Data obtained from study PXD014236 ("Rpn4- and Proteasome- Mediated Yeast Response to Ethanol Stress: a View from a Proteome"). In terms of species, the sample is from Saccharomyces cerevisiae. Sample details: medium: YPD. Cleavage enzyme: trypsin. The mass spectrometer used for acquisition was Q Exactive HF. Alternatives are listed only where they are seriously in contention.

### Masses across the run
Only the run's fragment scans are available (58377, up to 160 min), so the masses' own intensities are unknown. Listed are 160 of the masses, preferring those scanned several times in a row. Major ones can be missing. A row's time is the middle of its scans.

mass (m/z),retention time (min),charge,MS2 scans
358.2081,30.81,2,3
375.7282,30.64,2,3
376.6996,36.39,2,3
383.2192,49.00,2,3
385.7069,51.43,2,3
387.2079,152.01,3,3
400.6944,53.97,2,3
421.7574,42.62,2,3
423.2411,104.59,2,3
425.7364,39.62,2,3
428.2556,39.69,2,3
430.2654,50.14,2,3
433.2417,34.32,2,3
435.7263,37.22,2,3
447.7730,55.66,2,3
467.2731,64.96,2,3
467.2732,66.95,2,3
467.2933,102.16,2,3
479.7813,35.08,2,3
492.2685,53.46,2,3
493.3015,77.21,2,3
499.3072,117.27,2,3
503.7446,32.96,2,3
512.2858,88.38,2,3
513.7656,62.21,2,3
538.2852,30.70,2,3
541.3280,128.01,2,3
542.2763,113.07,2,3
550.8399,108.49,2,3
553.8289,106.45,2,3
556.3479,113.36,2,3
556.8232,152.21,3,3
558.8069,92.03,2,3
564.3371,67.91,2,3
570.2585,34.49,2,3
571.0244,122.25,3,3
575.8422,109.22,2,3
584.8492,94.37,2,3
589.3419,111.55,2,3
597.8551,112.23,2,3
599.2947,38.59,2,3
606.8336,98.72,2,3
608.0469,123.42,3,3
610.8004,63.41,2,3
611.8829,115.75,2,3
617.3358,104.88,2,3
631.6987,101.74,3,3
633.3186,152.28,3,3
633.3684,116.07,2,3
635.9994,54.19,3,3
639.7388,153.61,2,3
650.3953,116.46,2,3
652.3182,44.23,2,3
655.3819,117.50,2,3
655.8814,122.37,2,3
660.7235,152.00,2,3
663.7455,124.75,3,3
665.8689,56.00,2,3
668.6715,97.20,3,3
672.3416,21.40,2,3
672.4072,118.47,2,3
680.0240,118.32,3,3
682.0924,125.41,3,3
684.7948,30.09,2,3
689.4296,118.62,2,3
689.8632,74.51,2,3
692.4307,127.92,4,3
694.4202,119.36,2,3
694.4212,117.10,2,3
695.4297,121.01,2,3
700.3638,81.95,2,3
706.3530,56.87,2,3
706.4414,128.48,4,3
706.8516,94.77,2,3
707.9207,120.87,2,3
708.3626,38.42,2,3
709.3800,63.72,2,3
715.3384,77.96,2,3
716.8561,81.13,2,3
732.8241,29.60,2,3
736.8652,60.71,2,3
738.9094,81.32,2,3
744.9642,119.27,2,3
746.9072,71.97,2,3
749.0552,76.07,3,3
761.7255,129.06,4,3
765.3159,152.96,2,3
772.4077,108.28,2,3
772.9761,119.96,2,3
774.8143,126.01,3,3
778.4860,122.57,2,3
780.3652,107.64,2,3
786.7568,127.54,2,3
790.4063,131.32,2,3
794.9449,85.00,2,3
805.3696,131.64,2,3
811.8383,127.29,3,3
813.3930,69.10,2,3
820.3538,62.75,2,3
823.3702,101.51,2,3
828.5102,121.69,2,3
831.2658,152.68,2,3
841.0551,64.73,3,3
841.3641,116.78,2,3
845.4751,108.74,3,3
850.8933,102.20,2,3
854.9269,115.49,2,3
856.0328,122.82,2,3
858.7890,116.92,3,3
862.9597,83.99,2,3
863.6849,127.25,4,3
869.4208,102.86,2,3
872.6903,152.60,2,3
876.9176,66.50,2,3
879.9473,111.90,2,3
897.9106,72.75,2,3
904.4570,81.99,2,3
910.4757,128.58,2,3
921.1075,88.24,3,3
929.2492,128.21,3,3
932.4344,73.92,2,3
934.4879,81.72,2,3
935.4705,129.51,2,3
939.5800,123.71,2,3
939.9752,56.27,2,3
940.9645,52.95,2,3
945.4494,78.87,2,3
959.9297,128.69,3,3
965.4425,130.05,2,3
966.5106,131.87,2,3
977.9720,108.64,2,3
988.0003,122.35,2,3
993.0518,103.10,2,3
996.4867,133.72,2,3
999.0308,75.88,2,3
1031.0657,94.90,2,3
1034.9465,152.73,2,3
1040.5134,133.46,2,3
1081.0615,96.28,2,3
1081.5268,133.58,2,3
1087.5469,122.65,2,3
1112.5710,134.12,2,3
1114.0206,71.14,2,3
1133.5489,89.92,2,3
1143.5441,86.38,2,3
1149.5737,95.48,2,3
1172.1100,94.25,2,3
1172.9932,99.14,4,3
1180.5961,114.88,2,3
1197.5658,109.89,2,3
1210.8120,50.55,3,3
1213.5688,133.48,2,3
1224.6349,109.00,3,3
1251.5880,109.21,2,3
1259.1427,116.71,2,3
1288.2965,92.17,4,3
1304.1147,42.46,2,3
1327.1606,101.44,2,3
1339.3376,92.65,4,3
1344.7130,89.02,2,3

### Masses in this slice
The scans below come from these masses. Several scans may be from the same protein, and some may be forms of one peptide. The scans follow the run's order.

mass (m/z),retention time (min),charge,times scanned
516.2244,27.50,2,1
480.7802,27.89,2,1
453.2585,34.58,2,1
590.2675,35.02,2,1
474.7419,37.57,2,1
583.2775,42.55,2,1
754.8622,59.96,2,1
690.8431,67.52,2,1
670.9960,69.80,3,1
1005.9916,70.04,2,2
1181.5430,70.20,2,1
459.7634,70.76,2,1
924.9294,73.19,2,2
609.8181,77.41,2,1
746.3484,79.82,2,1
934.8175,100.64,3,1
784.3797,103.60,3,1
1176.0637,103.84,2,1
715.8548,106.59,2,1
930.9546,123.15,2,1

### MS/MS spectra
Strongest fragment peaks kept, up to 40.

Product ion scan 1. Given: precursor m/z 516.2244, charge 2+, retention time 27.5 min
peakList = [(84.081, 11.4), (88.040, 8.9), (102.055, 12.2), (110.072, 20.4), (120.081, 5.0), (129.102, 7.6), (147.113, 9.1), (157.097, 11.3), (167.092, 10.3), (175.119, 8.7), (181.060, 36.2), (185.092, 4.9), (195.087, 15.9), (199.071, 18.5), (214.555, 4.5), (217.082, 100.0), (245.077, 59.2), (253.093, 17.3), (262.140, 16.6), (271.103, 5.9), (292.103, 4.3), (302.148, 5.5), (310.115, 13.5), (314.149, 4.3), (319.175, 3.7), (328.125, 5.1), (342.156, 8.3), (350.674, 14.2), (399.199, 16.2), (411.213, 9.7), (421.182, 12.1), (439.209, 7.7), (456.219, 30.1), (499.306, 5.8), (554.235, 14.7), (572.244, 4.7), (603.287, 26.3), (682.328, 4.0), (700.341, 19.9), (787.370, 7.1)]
Candidate: DESPFGHDK - 99%
From: Polyol phosphate phosphatase PYP1 (PYP1, P53981)
Fragment annotation: 217.082 a2; 245.077 b2; 456.219 y4; 603.287 y5; 110.072 H immonium; 700.341 y6; 253.093 int. HD; 262.140 y2; 399.199 y3; 195.087 int. GH; 554.235 int. PFGHD; 350.674 y6++; 310.115 int. GHD; 102.055 E immonium; 84.081 K-NH3 immonium; 157.097 int. SP-CO; 167.092 int. GH-CO; 147.113 y1; 88.040 a1; 342.156 int. FGH; 439.209 int. PFGH; 129.102 y1-H2O; 787.370 y7; 302.148 y5++; 120.081 F immonium; 185.092 int. SP; 682.328 y6-H2O

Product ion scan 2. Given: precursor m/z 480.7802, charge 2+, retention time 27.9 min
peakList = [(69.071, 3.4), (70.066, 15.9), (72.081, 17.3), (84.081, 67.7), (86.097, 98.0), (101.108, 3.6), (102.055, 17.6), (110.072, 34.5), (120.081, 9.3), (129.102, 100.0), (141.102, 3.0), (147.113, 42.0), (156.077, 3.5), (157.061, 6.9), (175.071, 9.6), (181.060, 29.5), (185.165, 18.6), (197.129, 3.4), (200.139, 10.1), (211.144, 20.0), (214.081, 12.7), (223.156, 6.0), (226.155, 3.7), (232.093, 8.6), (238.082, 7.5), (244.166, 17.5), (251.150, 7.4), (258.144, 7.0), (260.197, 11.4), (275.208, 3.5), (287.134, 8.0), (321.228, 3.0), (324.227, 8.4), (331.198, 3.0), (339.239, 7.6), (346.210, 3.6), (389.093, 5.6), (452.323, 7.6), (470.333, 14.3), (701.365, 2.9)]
Candidate: SSGMKPIIK - 99%
From: Polyol phosphate phosphatase PYP1 (PYP1, P53981)
Fragment annotation: 129.102 y1-H2O; 86.097 L/I immonium; 84.081 K-NH3 immonium; 147.113 y1; 70.066 P immonium; 470.333 y4; 214.081 b3-H2O; 260.197 y2; 175.071 b2; 232.093 b3; 324.227 int. PII; 452.323 y4-H2O; 339.239 int. KPI; 157.061 b2-H2O; 101.108 K immonium; 701.365 b7

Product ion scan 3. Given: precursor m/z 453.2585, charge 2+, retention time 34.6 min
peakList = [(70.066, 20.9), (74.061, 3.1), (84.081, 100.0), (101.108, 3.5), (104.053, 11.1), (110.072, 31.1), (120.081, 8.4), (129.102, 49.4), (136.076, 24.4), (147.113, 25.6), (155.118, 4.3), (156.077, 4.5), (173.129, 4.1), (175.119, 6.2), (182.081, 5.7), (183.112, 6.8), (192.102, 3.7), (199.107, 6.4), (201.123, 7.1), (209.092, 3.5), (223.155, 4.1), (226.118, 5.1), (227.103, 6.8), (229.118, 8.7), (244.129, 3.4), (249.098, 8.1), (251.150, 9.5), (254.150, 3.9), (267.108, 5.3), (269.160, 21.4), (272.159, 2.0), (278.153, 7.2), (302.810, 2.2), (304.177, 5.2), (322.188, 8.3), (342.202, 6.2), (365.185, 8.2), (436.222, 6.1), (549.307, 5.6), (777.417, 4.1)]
Candidate: KDILASMK - 99%
From: Polyol phosphate phosphatase PYP1 (PYP1, P53981)
Fragment annotation: 84.081 K-NH3 immonium; 129.102 y1-H2O; 147.113 y1; 104.053 M immonium; 365.185 y3; 278.153 y2; 227.103 b2-NH3; 436.222 y4; 549.307 y5; 226.118 b2-H2O; 777.417 y7; 101.108 a1; 244.129 b2

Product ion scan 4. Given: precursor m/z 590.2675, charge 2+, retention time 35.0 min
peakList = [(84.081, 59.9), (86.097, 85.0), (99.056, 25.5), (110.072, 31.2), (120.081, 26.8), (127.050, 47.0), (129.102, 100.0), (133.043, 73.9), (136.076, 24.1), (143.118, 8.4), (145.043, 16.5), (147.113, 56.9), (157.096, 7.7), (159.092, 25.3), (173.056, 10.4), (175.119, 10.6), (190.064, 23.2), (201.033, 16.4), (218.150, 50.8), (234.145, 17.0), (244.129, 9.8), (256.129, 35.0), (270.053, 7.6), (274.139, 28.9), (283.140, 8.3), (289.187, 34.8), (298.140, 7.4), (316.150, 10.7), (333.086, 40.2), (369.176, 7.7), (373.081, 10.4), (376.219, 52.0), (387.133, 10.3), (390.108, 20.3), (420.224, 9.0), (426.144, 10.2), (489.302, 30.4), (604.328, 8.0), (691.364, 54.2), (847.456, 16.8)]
Candidate: C[Carbamidomethyl]GDGVSDLSAAK - 99%
From: Polyol phosphate phosphatase PYP1 (PYP1, P53981)
Fragment annotation: 129.102 y1-H2O; 86.097 L/I immonium; 133.043 a1; 84.081 K-NH3 immonium; 147.113 y1; 691.364 y7; 376.219 y4; 218.150 y2; 333.086 b3; 289.187 y3; 489.302 y5; 190.064 a2; 390.108 b4; 847.456 y9; 316.150 int. SDL; 173.056 int. GD; 244.129 int. GVS; 604.328 y6; 157.096 int. GV; 298.140 int. SDL-H2O

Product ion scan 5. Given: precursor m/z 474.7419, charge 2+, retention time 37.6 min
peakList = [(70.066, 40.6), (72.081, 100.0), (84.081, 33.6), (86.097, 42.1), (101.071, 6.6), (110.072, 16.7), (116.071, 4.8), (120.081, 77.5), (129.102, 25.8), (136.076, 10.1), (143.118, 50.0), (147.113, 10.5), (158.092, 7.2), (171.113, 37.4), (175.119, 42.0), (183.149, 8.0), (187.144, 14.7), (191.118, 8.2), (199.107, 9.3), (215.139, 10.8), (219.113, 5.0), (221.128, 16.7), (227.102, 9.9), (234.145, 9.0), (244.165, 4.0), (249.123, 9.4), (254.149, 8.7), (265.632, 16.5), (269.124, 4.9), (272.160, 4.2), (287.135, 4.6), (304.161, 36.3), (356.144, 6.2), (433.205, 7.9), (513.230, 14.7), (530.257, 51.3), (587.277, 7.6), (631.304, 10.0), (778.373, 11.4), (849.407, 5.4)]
Candidate: VAFTPEER - 99%
From: Ribosome-associated molecular chaperone SSB1 (SSB1, P11484)
Fragment annotation: 72.081 V immonium; 120.081 F immonium; 530.257 y4; 143.118 a2; 175.119 y1; 70.066 P immonium; 171.113 b2; 304.161 y2; 221.128 int. FT-CO; 265.632 y4++; 513.230 y4-NH3; 778.373 y6; 631.304 y5; 227.102 int. PE; 249.123 int. FT; 199.107 int. TP; 191.118 int. AF-CO; 433.205 y3; 158.092 y1-NH3; 356.144 int. PEE; 849.407 y7; 219.113 int. AF; 287.135 y2-NH3

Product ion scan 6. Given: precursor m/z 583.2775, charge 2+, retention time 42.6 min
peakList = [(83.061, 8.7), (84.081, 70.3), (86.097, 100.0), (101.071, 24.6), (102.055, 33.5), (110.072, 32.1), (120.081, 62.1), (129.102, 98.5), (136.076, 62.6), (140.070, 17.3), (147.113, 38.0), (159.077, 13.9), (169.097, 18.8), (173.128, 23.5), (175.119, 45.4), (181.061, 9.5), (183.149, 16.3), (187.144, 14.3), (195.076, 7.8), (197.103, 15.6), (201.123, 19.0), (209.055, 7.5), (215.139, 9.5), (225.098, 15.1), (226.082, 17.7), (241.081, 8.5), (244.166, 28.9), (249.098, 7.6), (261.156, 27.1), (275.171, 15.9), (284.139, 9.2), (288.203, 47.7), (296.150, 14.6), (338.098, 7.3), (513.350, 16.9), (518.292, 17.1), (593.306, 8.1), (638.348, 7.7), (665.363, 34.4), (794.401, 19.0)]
Candidate: QNEEFTEIR - 99%
From: Sorting nexin-4 (SNX4, P47057)
Fragment annotation: 86.097 L/I immonium; 120.081 F immonium; 288.203 y2; 175.119 y1; 665.363 y5; 102.055 E immonium; 101.071 a1; 794.401 y6; 226.082 b2-NH3; 518.292 y4; 225.098 b2-H2O

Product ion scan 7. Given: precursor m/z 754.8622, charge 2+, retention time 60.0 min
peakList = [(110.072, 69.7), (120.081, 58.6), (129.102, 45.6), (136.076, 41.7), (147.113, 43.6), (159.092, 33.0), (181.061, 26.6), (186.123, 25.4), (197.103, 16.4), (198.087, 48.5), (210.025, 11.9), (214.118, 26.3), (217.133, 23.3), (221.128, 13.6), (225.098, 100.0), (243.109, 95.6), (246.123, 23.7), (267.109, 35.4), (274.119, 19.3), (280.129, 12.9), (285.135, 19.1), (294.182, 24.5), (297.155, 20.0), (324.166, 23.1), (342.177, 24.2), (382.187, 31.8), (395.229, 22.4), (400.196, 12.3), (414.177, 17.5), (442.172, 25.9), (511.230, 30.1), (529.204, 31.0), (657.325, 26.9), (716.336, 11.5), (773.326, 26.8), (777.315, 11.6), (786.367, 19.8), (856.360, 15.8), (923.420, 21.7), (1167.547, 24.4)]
Candidate: QNVPFHEFDTFK - 99%
From: Polyol phosphate phosphatase PYP1 (PYP1, P53981)
Fragment annotation: 225.098 b2-H2O; 243.109 b2; 110.072 H immonium; 120.081 F immonium; 129.102 y1-H2O; 147.113 y1; 267.109 int. HE; 382.187 int. PFH; 529.204 int. HEFD; 511.230 int. PFHE; 657.325 y5; 773.326 int. PFHEFD; 214.118 int. NV; 186.123 int. NV-CO; 294.182 y2; 1167.547 y9; 342.177 b3; 324.166 b3-H2O; 395.229 y3; 923.420 y7; 786.367 y6; 285.135 int. FH; 414.177 int. FHE

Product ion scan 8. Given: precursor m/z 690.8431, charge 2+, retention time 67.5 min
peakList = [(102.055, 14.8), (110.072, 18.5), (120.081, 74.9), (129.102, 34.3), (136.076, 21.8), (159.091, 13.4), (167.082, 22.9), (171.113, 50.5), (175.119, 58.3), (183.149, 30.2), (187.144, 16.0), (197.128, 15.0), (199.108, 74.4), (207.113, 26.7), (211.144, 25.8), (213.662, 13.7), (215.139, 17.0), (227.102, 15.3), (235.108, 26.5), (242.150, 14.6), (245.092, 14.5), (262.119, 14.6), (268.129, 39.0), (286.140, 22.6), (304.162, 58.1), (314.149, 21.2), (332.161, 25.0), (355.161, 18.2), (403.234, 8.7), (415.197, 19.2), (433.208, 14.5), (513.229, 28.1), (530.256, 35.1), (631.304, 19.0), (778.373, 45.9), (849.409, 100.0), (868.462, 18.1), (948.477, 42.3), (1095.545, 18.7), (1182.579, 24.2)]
Against scan 5, this peptide measures about 432.20 Da heavier. Recurring here: that scan's y1, y2, y4, y5, y6 and y7.
Candidate: TPSFVAFTPEER - 99%
From: Ribosome-associated molecular chaperone SSB1 (SSB1, P11484)
Fragment annotation: 849.409 y7; 120.081 F immonium; 199.108 b2; 175.119 y1; 304.162 y2; 171.113 a2; 778.373 y6; 948.477 b9; 268.129 b3-H2O; 530.256 y4; 513.229 y4-NH3; 207.113 int. SF-CO; 235.108 int. SF; 332.161 int. PSF; 1182.579 y10; 286.140 b3; 314.149 int. PSF-H2O; 415.197 b4-H2O; 631.304 y5; 1095.545 y9; 227.102 int. PE; 102.055 E immonium; 433.208 b4

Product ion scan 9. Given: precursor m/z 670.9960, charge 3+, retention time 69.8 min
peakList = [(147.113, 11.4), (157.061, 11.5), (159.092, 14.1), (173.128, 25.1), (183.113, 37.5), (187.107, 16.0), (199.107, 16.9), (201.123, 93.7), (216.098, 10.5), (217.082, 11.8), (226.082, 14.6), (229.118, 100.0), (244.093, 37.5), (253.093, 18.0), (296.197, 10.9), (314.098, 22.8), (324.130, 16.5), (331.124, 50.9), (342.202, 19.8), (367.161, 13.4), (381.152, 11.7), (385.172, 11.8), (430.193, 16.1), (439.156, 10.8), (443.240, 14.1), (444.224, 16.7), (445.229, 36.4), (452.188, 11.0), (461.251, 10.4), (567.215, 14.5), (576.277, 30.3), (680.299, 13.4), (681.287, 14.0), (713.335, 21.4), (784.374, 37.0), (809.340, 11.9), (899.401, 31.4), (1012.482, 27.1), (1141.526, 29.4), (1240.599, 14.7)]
Candidate: IDIVSNEVEIDAHDQWK - 99%
From: Polyol phosphate phosphatase PYP1 (PYP1, P53981)
Fragment annotation: 229.118 b2; 201.123 a2; 331.124 int. SNE; 244.093 int. NE; 784.374 y6; 899.401 y7; 576.277 y4; 1141.526 y9; 1012.482 y8; 713.335 y5; 342.202 b3; 253.093 int. HD; 444.224 y3-NH3; 324.130 int. DAH; 430.193 int. VSNE; 187.107 int. VS; 1240.599 y10; 226.082 int. NE-H2O; 443.240 y3-H2O; 159.092 W immonium; 381.152 int. HDQ; 147.113 y1; 452.188 int. AHDQ; 439.156 int. DAHD; 216.098 int. NE-CO; 461.251 y3

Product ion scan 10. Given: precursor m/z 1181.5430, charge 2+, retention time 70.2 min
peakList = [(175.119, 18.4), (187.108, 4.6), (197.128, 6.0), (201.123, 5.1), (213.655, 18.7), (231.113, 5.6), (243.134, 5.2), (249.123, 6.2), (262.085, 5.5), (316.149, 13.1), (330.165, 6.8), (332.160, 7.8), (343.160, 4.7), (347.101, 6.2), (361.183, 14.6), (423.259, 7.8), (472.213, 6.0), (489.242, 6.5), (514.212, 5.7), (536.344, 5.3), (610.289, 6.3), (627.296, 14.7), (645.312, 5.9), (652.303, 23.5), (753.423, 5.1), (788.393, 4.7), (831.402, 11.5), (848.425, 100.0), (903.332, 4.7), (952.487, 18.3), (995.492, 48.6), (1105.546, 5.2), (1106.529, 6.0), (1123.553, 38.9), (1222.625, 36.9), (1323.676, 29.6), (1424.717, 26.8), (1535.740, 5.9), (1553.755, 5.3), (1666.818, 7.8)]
Candidate: FTTC[Carbamidomethyl]ADNQTTVQFPVYQGER - 99%
From: Ribosome-associated molecular chaperone SSB1 (SSB1, P11484)
Fragment annotation: 848.425 y7; 995.492 y8; 1123.553 y9; 1222.625 y10; 1323.676 y11; 1424.717 y12; 652.303 y5; 175.119 y1; 361.183 y3; 831.402 y7-NH3; 332.160 b3-H2O; 1666.818 y14; 489.242 y4; 249.123 b2; 347.101 int. C[Carbamidomethyl]AD; 197.128 int. PV; 1106.529 y9-NH3; 472.213 y4-NH3; 1535.740 y13-NH3; 231.113 b2-H2O; 262.085 int. TC[Carbamidomethyl]; 1105.546 y9-H2O; 201.123 int. TV

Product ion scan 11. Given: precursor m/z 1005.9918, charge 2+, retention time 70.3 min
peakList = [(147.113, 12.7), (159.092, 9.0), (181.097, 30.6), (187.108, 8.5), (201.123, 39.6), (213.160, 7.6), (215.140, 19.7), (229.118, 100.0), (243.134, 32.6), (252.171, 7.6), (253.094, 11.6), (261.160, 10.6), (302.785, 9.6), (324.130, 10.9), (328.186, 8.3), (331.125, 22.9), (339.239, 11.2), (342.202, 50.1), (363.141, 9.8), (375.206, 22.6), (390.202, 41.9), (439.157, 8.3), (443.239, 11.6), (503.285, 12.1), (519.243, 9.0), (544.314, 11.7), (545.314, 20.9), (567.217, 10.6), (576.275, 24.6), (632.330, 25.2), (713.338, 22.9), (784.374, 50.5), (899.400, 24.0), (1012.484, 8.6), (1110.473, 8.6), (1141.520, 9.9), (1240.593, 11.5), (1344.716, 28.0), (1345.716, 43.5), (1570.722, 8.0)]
The same neutral mass as scan 9, at another charge. Recurring here: that scan's y1, y4, y5, y6, y7, y8, y9 and y10.
Candidate: IDIVSNEVEIDAHDQWK - 99%
From: Polyol phosphate phosphatase PYP1 (PYP1, P53981)
Fragment annotation: 229.118 b2; 784.374 y6; 342.202 b3; 201.123 a2; 243.134 int. EI; 576.275 y4; 899.400 y7; 713.338 y5; 331.125 int. SNE; 215.140 int. EI-CO; 147.113 y1; 253.094 int. HD; 443.239 y3-H2O; 1240.593 y10; 324.130 int. DAH; 1141.520 y9; 159.092 W immonium; 1012.484 y8; 187.108 int. VS; 328.186 int. DIV; 439.157 int. DAHD; 1570.722 y13; 213.160 int. IV

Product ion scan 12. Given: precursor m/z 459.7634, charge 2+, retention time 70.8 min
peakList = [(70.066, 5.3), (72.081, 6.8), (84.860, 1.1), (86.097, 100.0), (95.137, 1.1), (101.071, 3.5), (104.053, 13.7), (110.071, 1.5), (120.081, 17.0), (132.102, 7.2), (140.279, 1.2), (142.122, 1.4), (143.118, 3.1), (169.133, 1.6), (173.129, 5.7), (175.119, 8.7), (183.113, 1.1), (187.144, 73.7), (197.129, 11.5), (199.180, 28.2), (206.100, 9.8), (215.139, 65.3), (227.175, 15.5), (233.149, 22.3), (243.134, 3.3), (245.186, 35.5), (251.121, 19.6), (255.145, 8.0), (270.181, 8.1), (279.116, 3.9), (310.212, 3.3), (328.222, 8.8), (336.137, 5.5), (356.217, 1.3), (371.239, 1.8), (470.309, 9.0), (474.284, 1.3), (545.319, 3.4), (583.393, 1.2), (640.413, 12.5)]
Candidate: MFGIVVPR - 80%
From: Ribosome-associated molecular chaperone SSB1 (SSB1, P11484), if the peptide is right
Fragment annotation: 86.097 L/I immonium; 251.121 a2; 120.081 F immonium; 104.053 M immonium; 640.413 y6; 470.309 y4; 175.119 y1; 270.181 int. GIV; 255.145 y2-NH3; 72.081 V immonium; 336.137 b3; 70.066 P immonium; 279.116 b2; 371.239 y3; 583.393 y5

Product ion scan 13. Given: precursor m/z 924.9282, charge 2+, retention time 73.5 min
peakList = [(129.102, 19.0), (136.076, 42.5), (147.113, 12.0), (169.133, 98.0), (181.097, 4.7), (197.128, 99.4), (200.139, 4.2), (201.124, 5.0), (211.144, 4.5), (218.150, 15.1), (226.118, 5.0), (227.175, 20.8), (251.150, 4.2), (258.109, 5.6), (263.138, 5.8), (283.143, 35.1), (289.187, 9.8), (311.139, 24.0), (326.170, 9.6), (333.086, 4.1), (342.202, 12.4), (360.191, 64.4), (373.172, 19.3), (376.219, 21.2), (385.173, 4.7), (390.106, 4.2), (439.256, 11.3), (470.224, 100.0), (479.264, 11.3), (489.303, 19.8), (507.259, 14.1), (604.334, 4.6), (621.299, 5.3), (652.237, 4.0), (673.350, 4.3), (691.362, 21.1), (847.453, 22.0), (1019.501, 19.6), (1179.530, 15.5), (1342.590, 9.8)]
Relative to scan 4, this peptide measures about 669.32 Da heavier. Shared peaks include scan 4's y1, y2, y3, y4, y5, y6, y7 and y9.
Candidate: PVYFYC[Carbamidomethyl]GDGVSDLSAAK - 99%
From: Polyol phosphate phosphatase PYP1 (PYP1, P53981)
Fragment annotation: 197.128 b2; 169.133 a2; 360.191 b3; 136.076 Y immonium; 283.143 int. YF-CO; 311.139 int. YF; 847.453 y9; 376.219 y4; 691.362 y7; 489.303 y5; 1019.501 y11; 129.102 y1-H2O; 1179.530 y12; 218.150 y2; 507.259 b4; 147.113 y1; 479.264 a4; 1342.590 y13; 289.187 y3; 263.138 int. VY; 201.124 y2-NH3; 604.334 y6; 673.350 y7-H2O; 390.106 int. C[Carbamidomethyl]GDG; 200.139 y2-H2O; 333.086 int. C[Carbamidomethyl]GD

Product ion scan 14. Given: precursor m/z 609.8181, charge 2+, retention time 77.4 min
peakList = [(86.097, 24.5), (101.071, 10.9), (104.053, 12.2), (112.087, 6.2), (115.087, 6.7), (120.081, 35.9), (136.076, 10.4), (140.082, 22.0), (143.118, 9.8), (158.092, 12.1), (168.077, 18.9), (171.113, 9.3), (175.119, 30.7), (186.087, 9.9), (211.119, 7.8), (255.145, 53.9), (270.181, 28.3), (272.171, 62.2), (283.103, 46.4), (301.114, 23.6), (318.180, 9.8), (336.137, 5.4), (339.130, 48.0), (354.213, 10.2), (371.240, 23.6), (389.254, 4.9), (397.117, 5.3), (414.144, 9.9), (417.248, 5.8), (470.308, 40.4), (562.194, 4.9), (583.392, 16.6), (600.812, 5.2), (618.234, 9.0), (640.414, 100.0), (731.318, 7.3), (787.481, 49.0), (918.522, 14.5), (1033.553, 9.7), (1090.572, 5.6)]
Candidate: QGDMFGIVVPR - 99%
From: Ribosome-associated molecular chaperone SSB1 (SSB1, P11484)
Fragment annotation: 640.414 y6; 272.171 y2; 255.145 y2-NH3; 787.481 y7; 283.103 b3-H2O; 470.308 y4; 120.081 F immonium; 175.119 y1; 270.181 int. GIV; 86.097 L/I immonium; 301.114 b3; 371.240 y3; 168.077 b2-H2O; 583.392 y5; 918.522 y8; 104.053 M immonium; 158.092 a2; 101.071 a1; 354.213 y3-NH3; 186.087 b2; 414.144 b4-H2O; 143.118 int. GI-CO; 318.180 int. FGI; 1033.553 y9; 171.113 int. GI; 618.234 b6-H2O; 731.318 b7-H2O; 112.087 R-NH3 immonium; 417.248 int. FGIV; 1090.572 y10; 336.137 int. MFG; 600.812 prec-H2O++; 562.194 b5-NH3

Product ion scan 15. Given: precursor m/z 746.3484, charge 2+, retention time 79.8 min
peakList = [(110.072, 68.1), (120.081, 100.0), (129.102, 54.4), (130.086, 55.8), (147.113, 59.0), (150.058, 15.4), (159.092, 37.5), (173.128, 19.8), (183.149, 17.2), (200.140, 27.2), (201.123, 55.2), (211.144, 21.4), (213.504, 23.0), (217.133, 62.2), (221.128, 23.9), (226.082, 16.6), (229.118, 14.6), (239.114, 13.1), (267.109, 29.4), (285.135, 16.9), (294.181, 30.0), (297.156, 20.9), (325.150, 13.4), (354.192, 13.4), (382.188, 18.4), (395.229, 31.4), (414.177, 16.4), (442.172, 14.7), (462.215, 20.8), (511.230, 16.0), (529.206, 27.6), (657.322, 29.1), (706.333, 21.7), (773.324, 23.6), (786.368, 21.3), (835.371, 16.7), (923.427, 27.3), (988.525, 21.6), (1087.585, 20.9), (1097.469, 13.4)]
Relative to scan 7, the neutral mass is about 17.03 Da lighter. Recurring here: scan 7's y1, y2, y3, y5, y6 and y7. Shifted by that mass: that scan's b2 to 226.082, b3 to 325.150.
Candidate: [Gln->pyro-Glu]-QNVPFHEFDTFK - 99%
From: Polyol phosphate phosphatase PYP1 (PYP1, P53981)
Fragment annotation: 120.081 F immonium; 110.072 H immonium; 147.113 y1; 130.086 y1-NH3; 129.102 y1-H2O; 395.229 y3; 294.181 y2; 267.109 int. HE; 657.322 y5; 529.206 int. HEFD; 923.427 y7; 773.324 int. PFHEFD; 706.333 b6; 786.368 y6; 297.156 a3; 462.215 y7++; 382.188 int. PFH; 285.135 int. FH; 835.371 b7; 226.082 b2; 414.177 int. FHE; 511.230 int. PFHE; 325.150 b3; 1097.469 b9; 239.114 int. HE-CO

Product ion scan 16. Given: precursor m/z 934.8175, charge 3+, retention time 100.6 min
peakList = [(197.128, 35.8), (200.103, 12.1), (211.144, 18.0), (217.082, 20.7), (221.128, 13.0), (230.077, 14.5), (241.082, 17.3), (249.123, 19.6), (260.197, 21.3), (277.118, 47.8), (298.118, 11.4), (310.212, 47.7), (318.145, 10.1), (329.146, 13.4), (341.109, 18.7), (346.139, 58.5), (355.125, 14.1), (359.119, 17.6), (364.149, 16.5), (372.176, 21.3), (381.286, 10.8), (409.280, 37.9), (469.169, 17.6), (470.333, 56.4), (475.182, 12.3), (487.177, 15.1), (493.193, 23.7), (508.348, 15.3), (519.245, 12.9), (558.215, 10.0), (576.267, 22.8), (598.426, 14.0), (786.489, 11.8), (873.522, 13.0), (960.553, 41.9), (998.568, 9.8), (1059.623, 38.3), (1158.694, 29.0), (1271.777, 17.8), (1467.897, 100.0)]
Candidate: DTFEWAQENDVPVIVVSSGMKPIIK - 99%
From: Polyol phosphate phosphatase PYP1 (PYP1, P53981)
Fragment annotation: 1467.897 y14; 346.139 b3-H2O; 470.333 y4; 277.118 int. FE; 310.212 int. PVI; 960.553 y9; 1059.623 y10; 409.280 int. VPVI; 197.128 int. VP; 1158.694 y11; 493.193 b4; 260.197 y2; 217.082 b2; 249.123 int. TF; 341.109 int. END-H2O; 211.144 int. PI; 1271.777 y12; 359.119 int. END; 364.149 b3; 508.348 int. PVIVV; 487.177 int. QEND; 230.077 int. ND; 598.426 y5; 329.146 int. AQE; 221.128 int. TF-CO; 873.522 y8; 475.182 b4-H2O; 200.103 int. AQ; 786.489 y7

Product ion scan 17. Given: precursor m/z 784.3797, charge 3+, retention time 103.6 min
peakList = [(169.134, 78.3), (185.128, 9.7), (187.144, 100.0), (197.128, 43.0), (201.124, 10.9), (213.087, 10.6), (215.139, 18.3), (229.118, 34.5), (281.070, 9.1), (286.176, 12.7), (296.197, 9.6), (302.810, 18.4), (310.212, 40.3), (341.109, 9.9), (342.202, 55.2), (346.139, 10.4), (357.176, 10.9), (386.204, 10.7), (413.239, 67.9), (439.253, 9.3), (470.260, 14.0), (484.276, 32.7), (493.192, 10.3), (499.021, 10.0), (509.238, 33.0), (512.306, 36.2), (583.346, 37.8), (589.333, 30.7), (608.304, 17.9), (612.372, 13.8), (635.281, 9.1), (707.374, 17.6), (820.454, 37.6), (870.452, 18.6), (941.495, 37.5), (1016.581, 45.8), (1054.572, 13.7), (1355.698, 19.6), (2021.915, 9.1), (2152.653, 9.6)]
Relative to scan 16, the neutral mass is about 451.31 Da lighter. Recurring here: scan 16's b4. Moved by the same mass: scan 16's y9 to 509.238 (y5 here), y10 to 608.304 (y6 here), y11 to 707.374 (y7 here), y12 to 820.454 (y8 here), y14 to 1016.581 (y10 here).
Candidate: DTFEWAQENDVPVIVVSSGMK - 90%
From: Polyol phosphate phosphatase PYP1 (PYP1, P53981)
Fragment annotation: 1016.581 y10; 820.454 y8; 509.238 y5; 608.304 y6; 707.374 y7; 346.139 b3-H2O; 493.192 b4

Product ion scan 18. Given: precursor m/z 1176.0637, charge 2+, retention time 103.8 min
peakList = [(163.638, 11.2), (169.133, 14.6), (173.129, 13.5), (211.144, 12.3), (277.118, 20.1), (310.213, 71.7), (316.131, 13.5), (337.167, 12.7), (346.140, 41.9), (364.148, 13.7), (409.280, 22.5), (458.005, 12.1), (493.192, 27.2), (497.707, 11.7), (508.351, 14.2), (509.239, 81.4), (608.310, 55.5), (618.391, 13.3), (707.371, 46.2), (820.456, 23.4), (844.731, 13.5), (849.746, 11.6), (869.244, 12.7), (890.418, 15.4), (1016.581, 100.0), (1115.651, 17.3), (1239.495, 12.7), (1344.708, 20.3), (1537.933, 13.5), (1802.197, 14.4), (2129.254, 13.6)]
Same neutral mass as scan 17, in a different charge state and at about the same time. The peaks in common include that scan's b4, y5, y6, y7, y8 and y10.
Candidate: DTFEWAQENDVPVIVVSSGMK - 90%
From: Polyol phosphate phosphatase PYP1 (PYP1, P53981)
Fragment annotation: 1016.581 y10; 509.239 y5; 310.213 int. PVI; 608.310 y6; 707.371 y7; 346.140 b3-H2O; 493.192 b4; 820.456 y8; 409.280 int. VPVI; 1344.708 y13; 277.118 int. FE; 1115.651 y11; 508.351 int. PVIVV; 364.148 b3; 316.131 int. EW

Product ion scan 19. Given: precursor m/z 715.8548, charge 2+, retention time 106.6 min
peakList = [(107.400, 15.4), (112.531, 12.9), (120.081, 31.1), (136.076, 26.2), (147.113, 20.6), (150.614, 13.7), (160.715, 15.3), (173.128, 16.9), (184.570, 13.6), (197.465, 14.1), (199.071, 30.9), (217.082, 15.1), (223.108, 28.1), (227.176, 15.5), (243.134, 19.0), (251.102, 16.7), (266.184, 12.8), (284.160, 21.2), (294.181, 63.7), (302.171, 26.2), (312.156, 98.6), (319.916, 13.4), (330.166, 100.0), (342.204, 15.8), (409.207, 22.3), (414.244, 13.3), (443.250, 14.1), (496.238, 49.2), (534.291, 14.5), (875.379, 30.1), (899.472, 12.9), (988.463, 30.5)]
Candidate: [Acetyl]-SSLLISYESDFK - 99%
From: t-SNARE VTI1 (VTI1, Q04338)
Fragment annotation: 330.166 b3; 312.156 b3-H2O; 294.181 y2; 496.238 y4; 120.081 F immonium; 199.071 b2-H2O; 988.463 y8; 875.379 y7; 223.108 int. SY-CO; 302.171 a3; 136.076 Y immonium; 409.207 y3; 147.113 y1; 251.102 int. SY; 227.176 int. LL; 217.082 b2; 443.250 b4

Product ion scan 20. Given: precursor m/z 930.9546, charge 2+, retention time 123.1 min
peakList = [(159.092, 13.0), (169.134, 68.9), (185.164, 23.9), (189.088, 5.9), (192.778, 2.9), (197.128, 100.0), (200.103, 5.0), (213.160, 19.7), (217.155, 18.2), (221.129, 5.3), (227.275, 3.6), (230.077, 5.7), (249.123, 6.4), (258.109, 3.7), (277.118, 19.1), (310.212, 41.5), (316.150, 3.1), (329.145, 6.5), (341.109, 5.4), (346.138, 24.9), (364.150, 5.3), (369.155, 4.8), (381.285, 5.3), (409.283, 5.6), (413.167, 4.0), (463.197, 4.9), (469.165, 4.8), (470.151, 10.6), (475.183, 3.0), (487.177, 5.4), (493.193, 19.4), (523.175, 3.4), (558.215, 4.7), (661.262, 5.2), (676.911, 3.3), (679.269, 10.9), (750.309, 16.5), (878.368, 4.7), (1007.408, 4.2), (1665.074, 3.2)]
Against scan 18, the neutral mass is about 490.22 Da lighter. The peaks in common include that scan's b3 and b4. Shifted by that mass: scan 18's y7 to 217.155 (y2 here).
Candidate: DTFEWAQENDVPVIVV - 90%
From: Polyol phosphate phosphatase PYP1 (PYP1, P53981)
Fragment annotation: 310.212 int. PVI; 346.138 b3-H2O; 493.193 b4; 217.155 y2; 750.309 b6; 159.092 W immonium; 679.269 b5; 329.145 int. AQE; 189.088 a2; 409.283 int. VPVI; 487.177 int. QEND; 364.150 b3; 661.262 b5-H2O; 463.197 int. FEW; 878.368 b7; 1007.408 b8; 475.183 b4-H2O

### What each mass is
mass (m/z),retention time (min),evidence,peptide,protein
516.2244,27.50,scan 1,DESPFGHDK,PYP1
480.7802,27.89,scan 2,SSGMKPIIK,PYP1
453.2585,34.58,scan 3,KDILASMK,PYP1
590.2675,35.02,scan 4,C[Carbamidomethyl]GDGVSDLSAAK,PYP1
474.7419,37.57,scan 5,VAFTPEER,SSB1
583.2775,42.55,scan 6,QNEEFTEIR,SNX4
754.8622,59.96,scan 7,QNVPFHEFDTFK,PYP1
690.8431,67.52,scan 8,TPSFVAFTPEER,SSB1
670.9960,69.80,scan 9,IDIVSNEVEIDAHDQWK,PYP1
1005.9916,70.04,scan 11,IDIVSNEVEIDAHDQWK,PYP1
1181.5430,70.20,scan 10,FTTC[Carbamidomethyl]ADNQTTVQFPVYQGER,SSB1
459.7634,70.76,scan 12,MFGIVVPR (uncertain),"SSB1, if the peptide is right"
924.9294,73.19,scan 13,PVYFYC[Carbamidomethyl]GDGVSDLSAAK,PYP1
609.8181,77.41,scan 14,QGDMFGIVVPR,SSB1
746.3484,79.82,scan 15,[Gln->pyro-Glu]-QNVPFHEFDTFK,PYP1
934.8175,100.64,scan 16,DTFEWAQENDVPVIVVSSGMKPIIK,PYP1
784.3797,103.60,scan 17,DTFEWAQENDVPVIVVSSGMK,PYP1
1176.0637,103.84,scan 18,DTFEWAQENDVPVIVVSSGMK,PYP1
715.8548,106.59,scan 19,[Acetyl]-SSLLISYESDFK,VTI1
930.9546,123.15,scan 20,DTFEWAQENDVPVIVV,PYP1

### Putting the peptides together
- Scans 1, 2, 3, 4, 7, 9, 11, 13, 15, 16, 17, 18 and 20: 10 peptides of Polyol phosphate phosphatase PYP1 (PYP1, P53981). These scans cover residues 82-106, 121-137, 142-150, 172-188 and 208-226 of its 241 residues.
- Scans 5, 8, 10 and 14: 4 peptides of Ribosome-associated molecular chaperone SSB1 (SSB1, P11484). These scans cover residues 40-51, 410-420 and 432-451 of its 613 residues. Scan 12 may belong here too.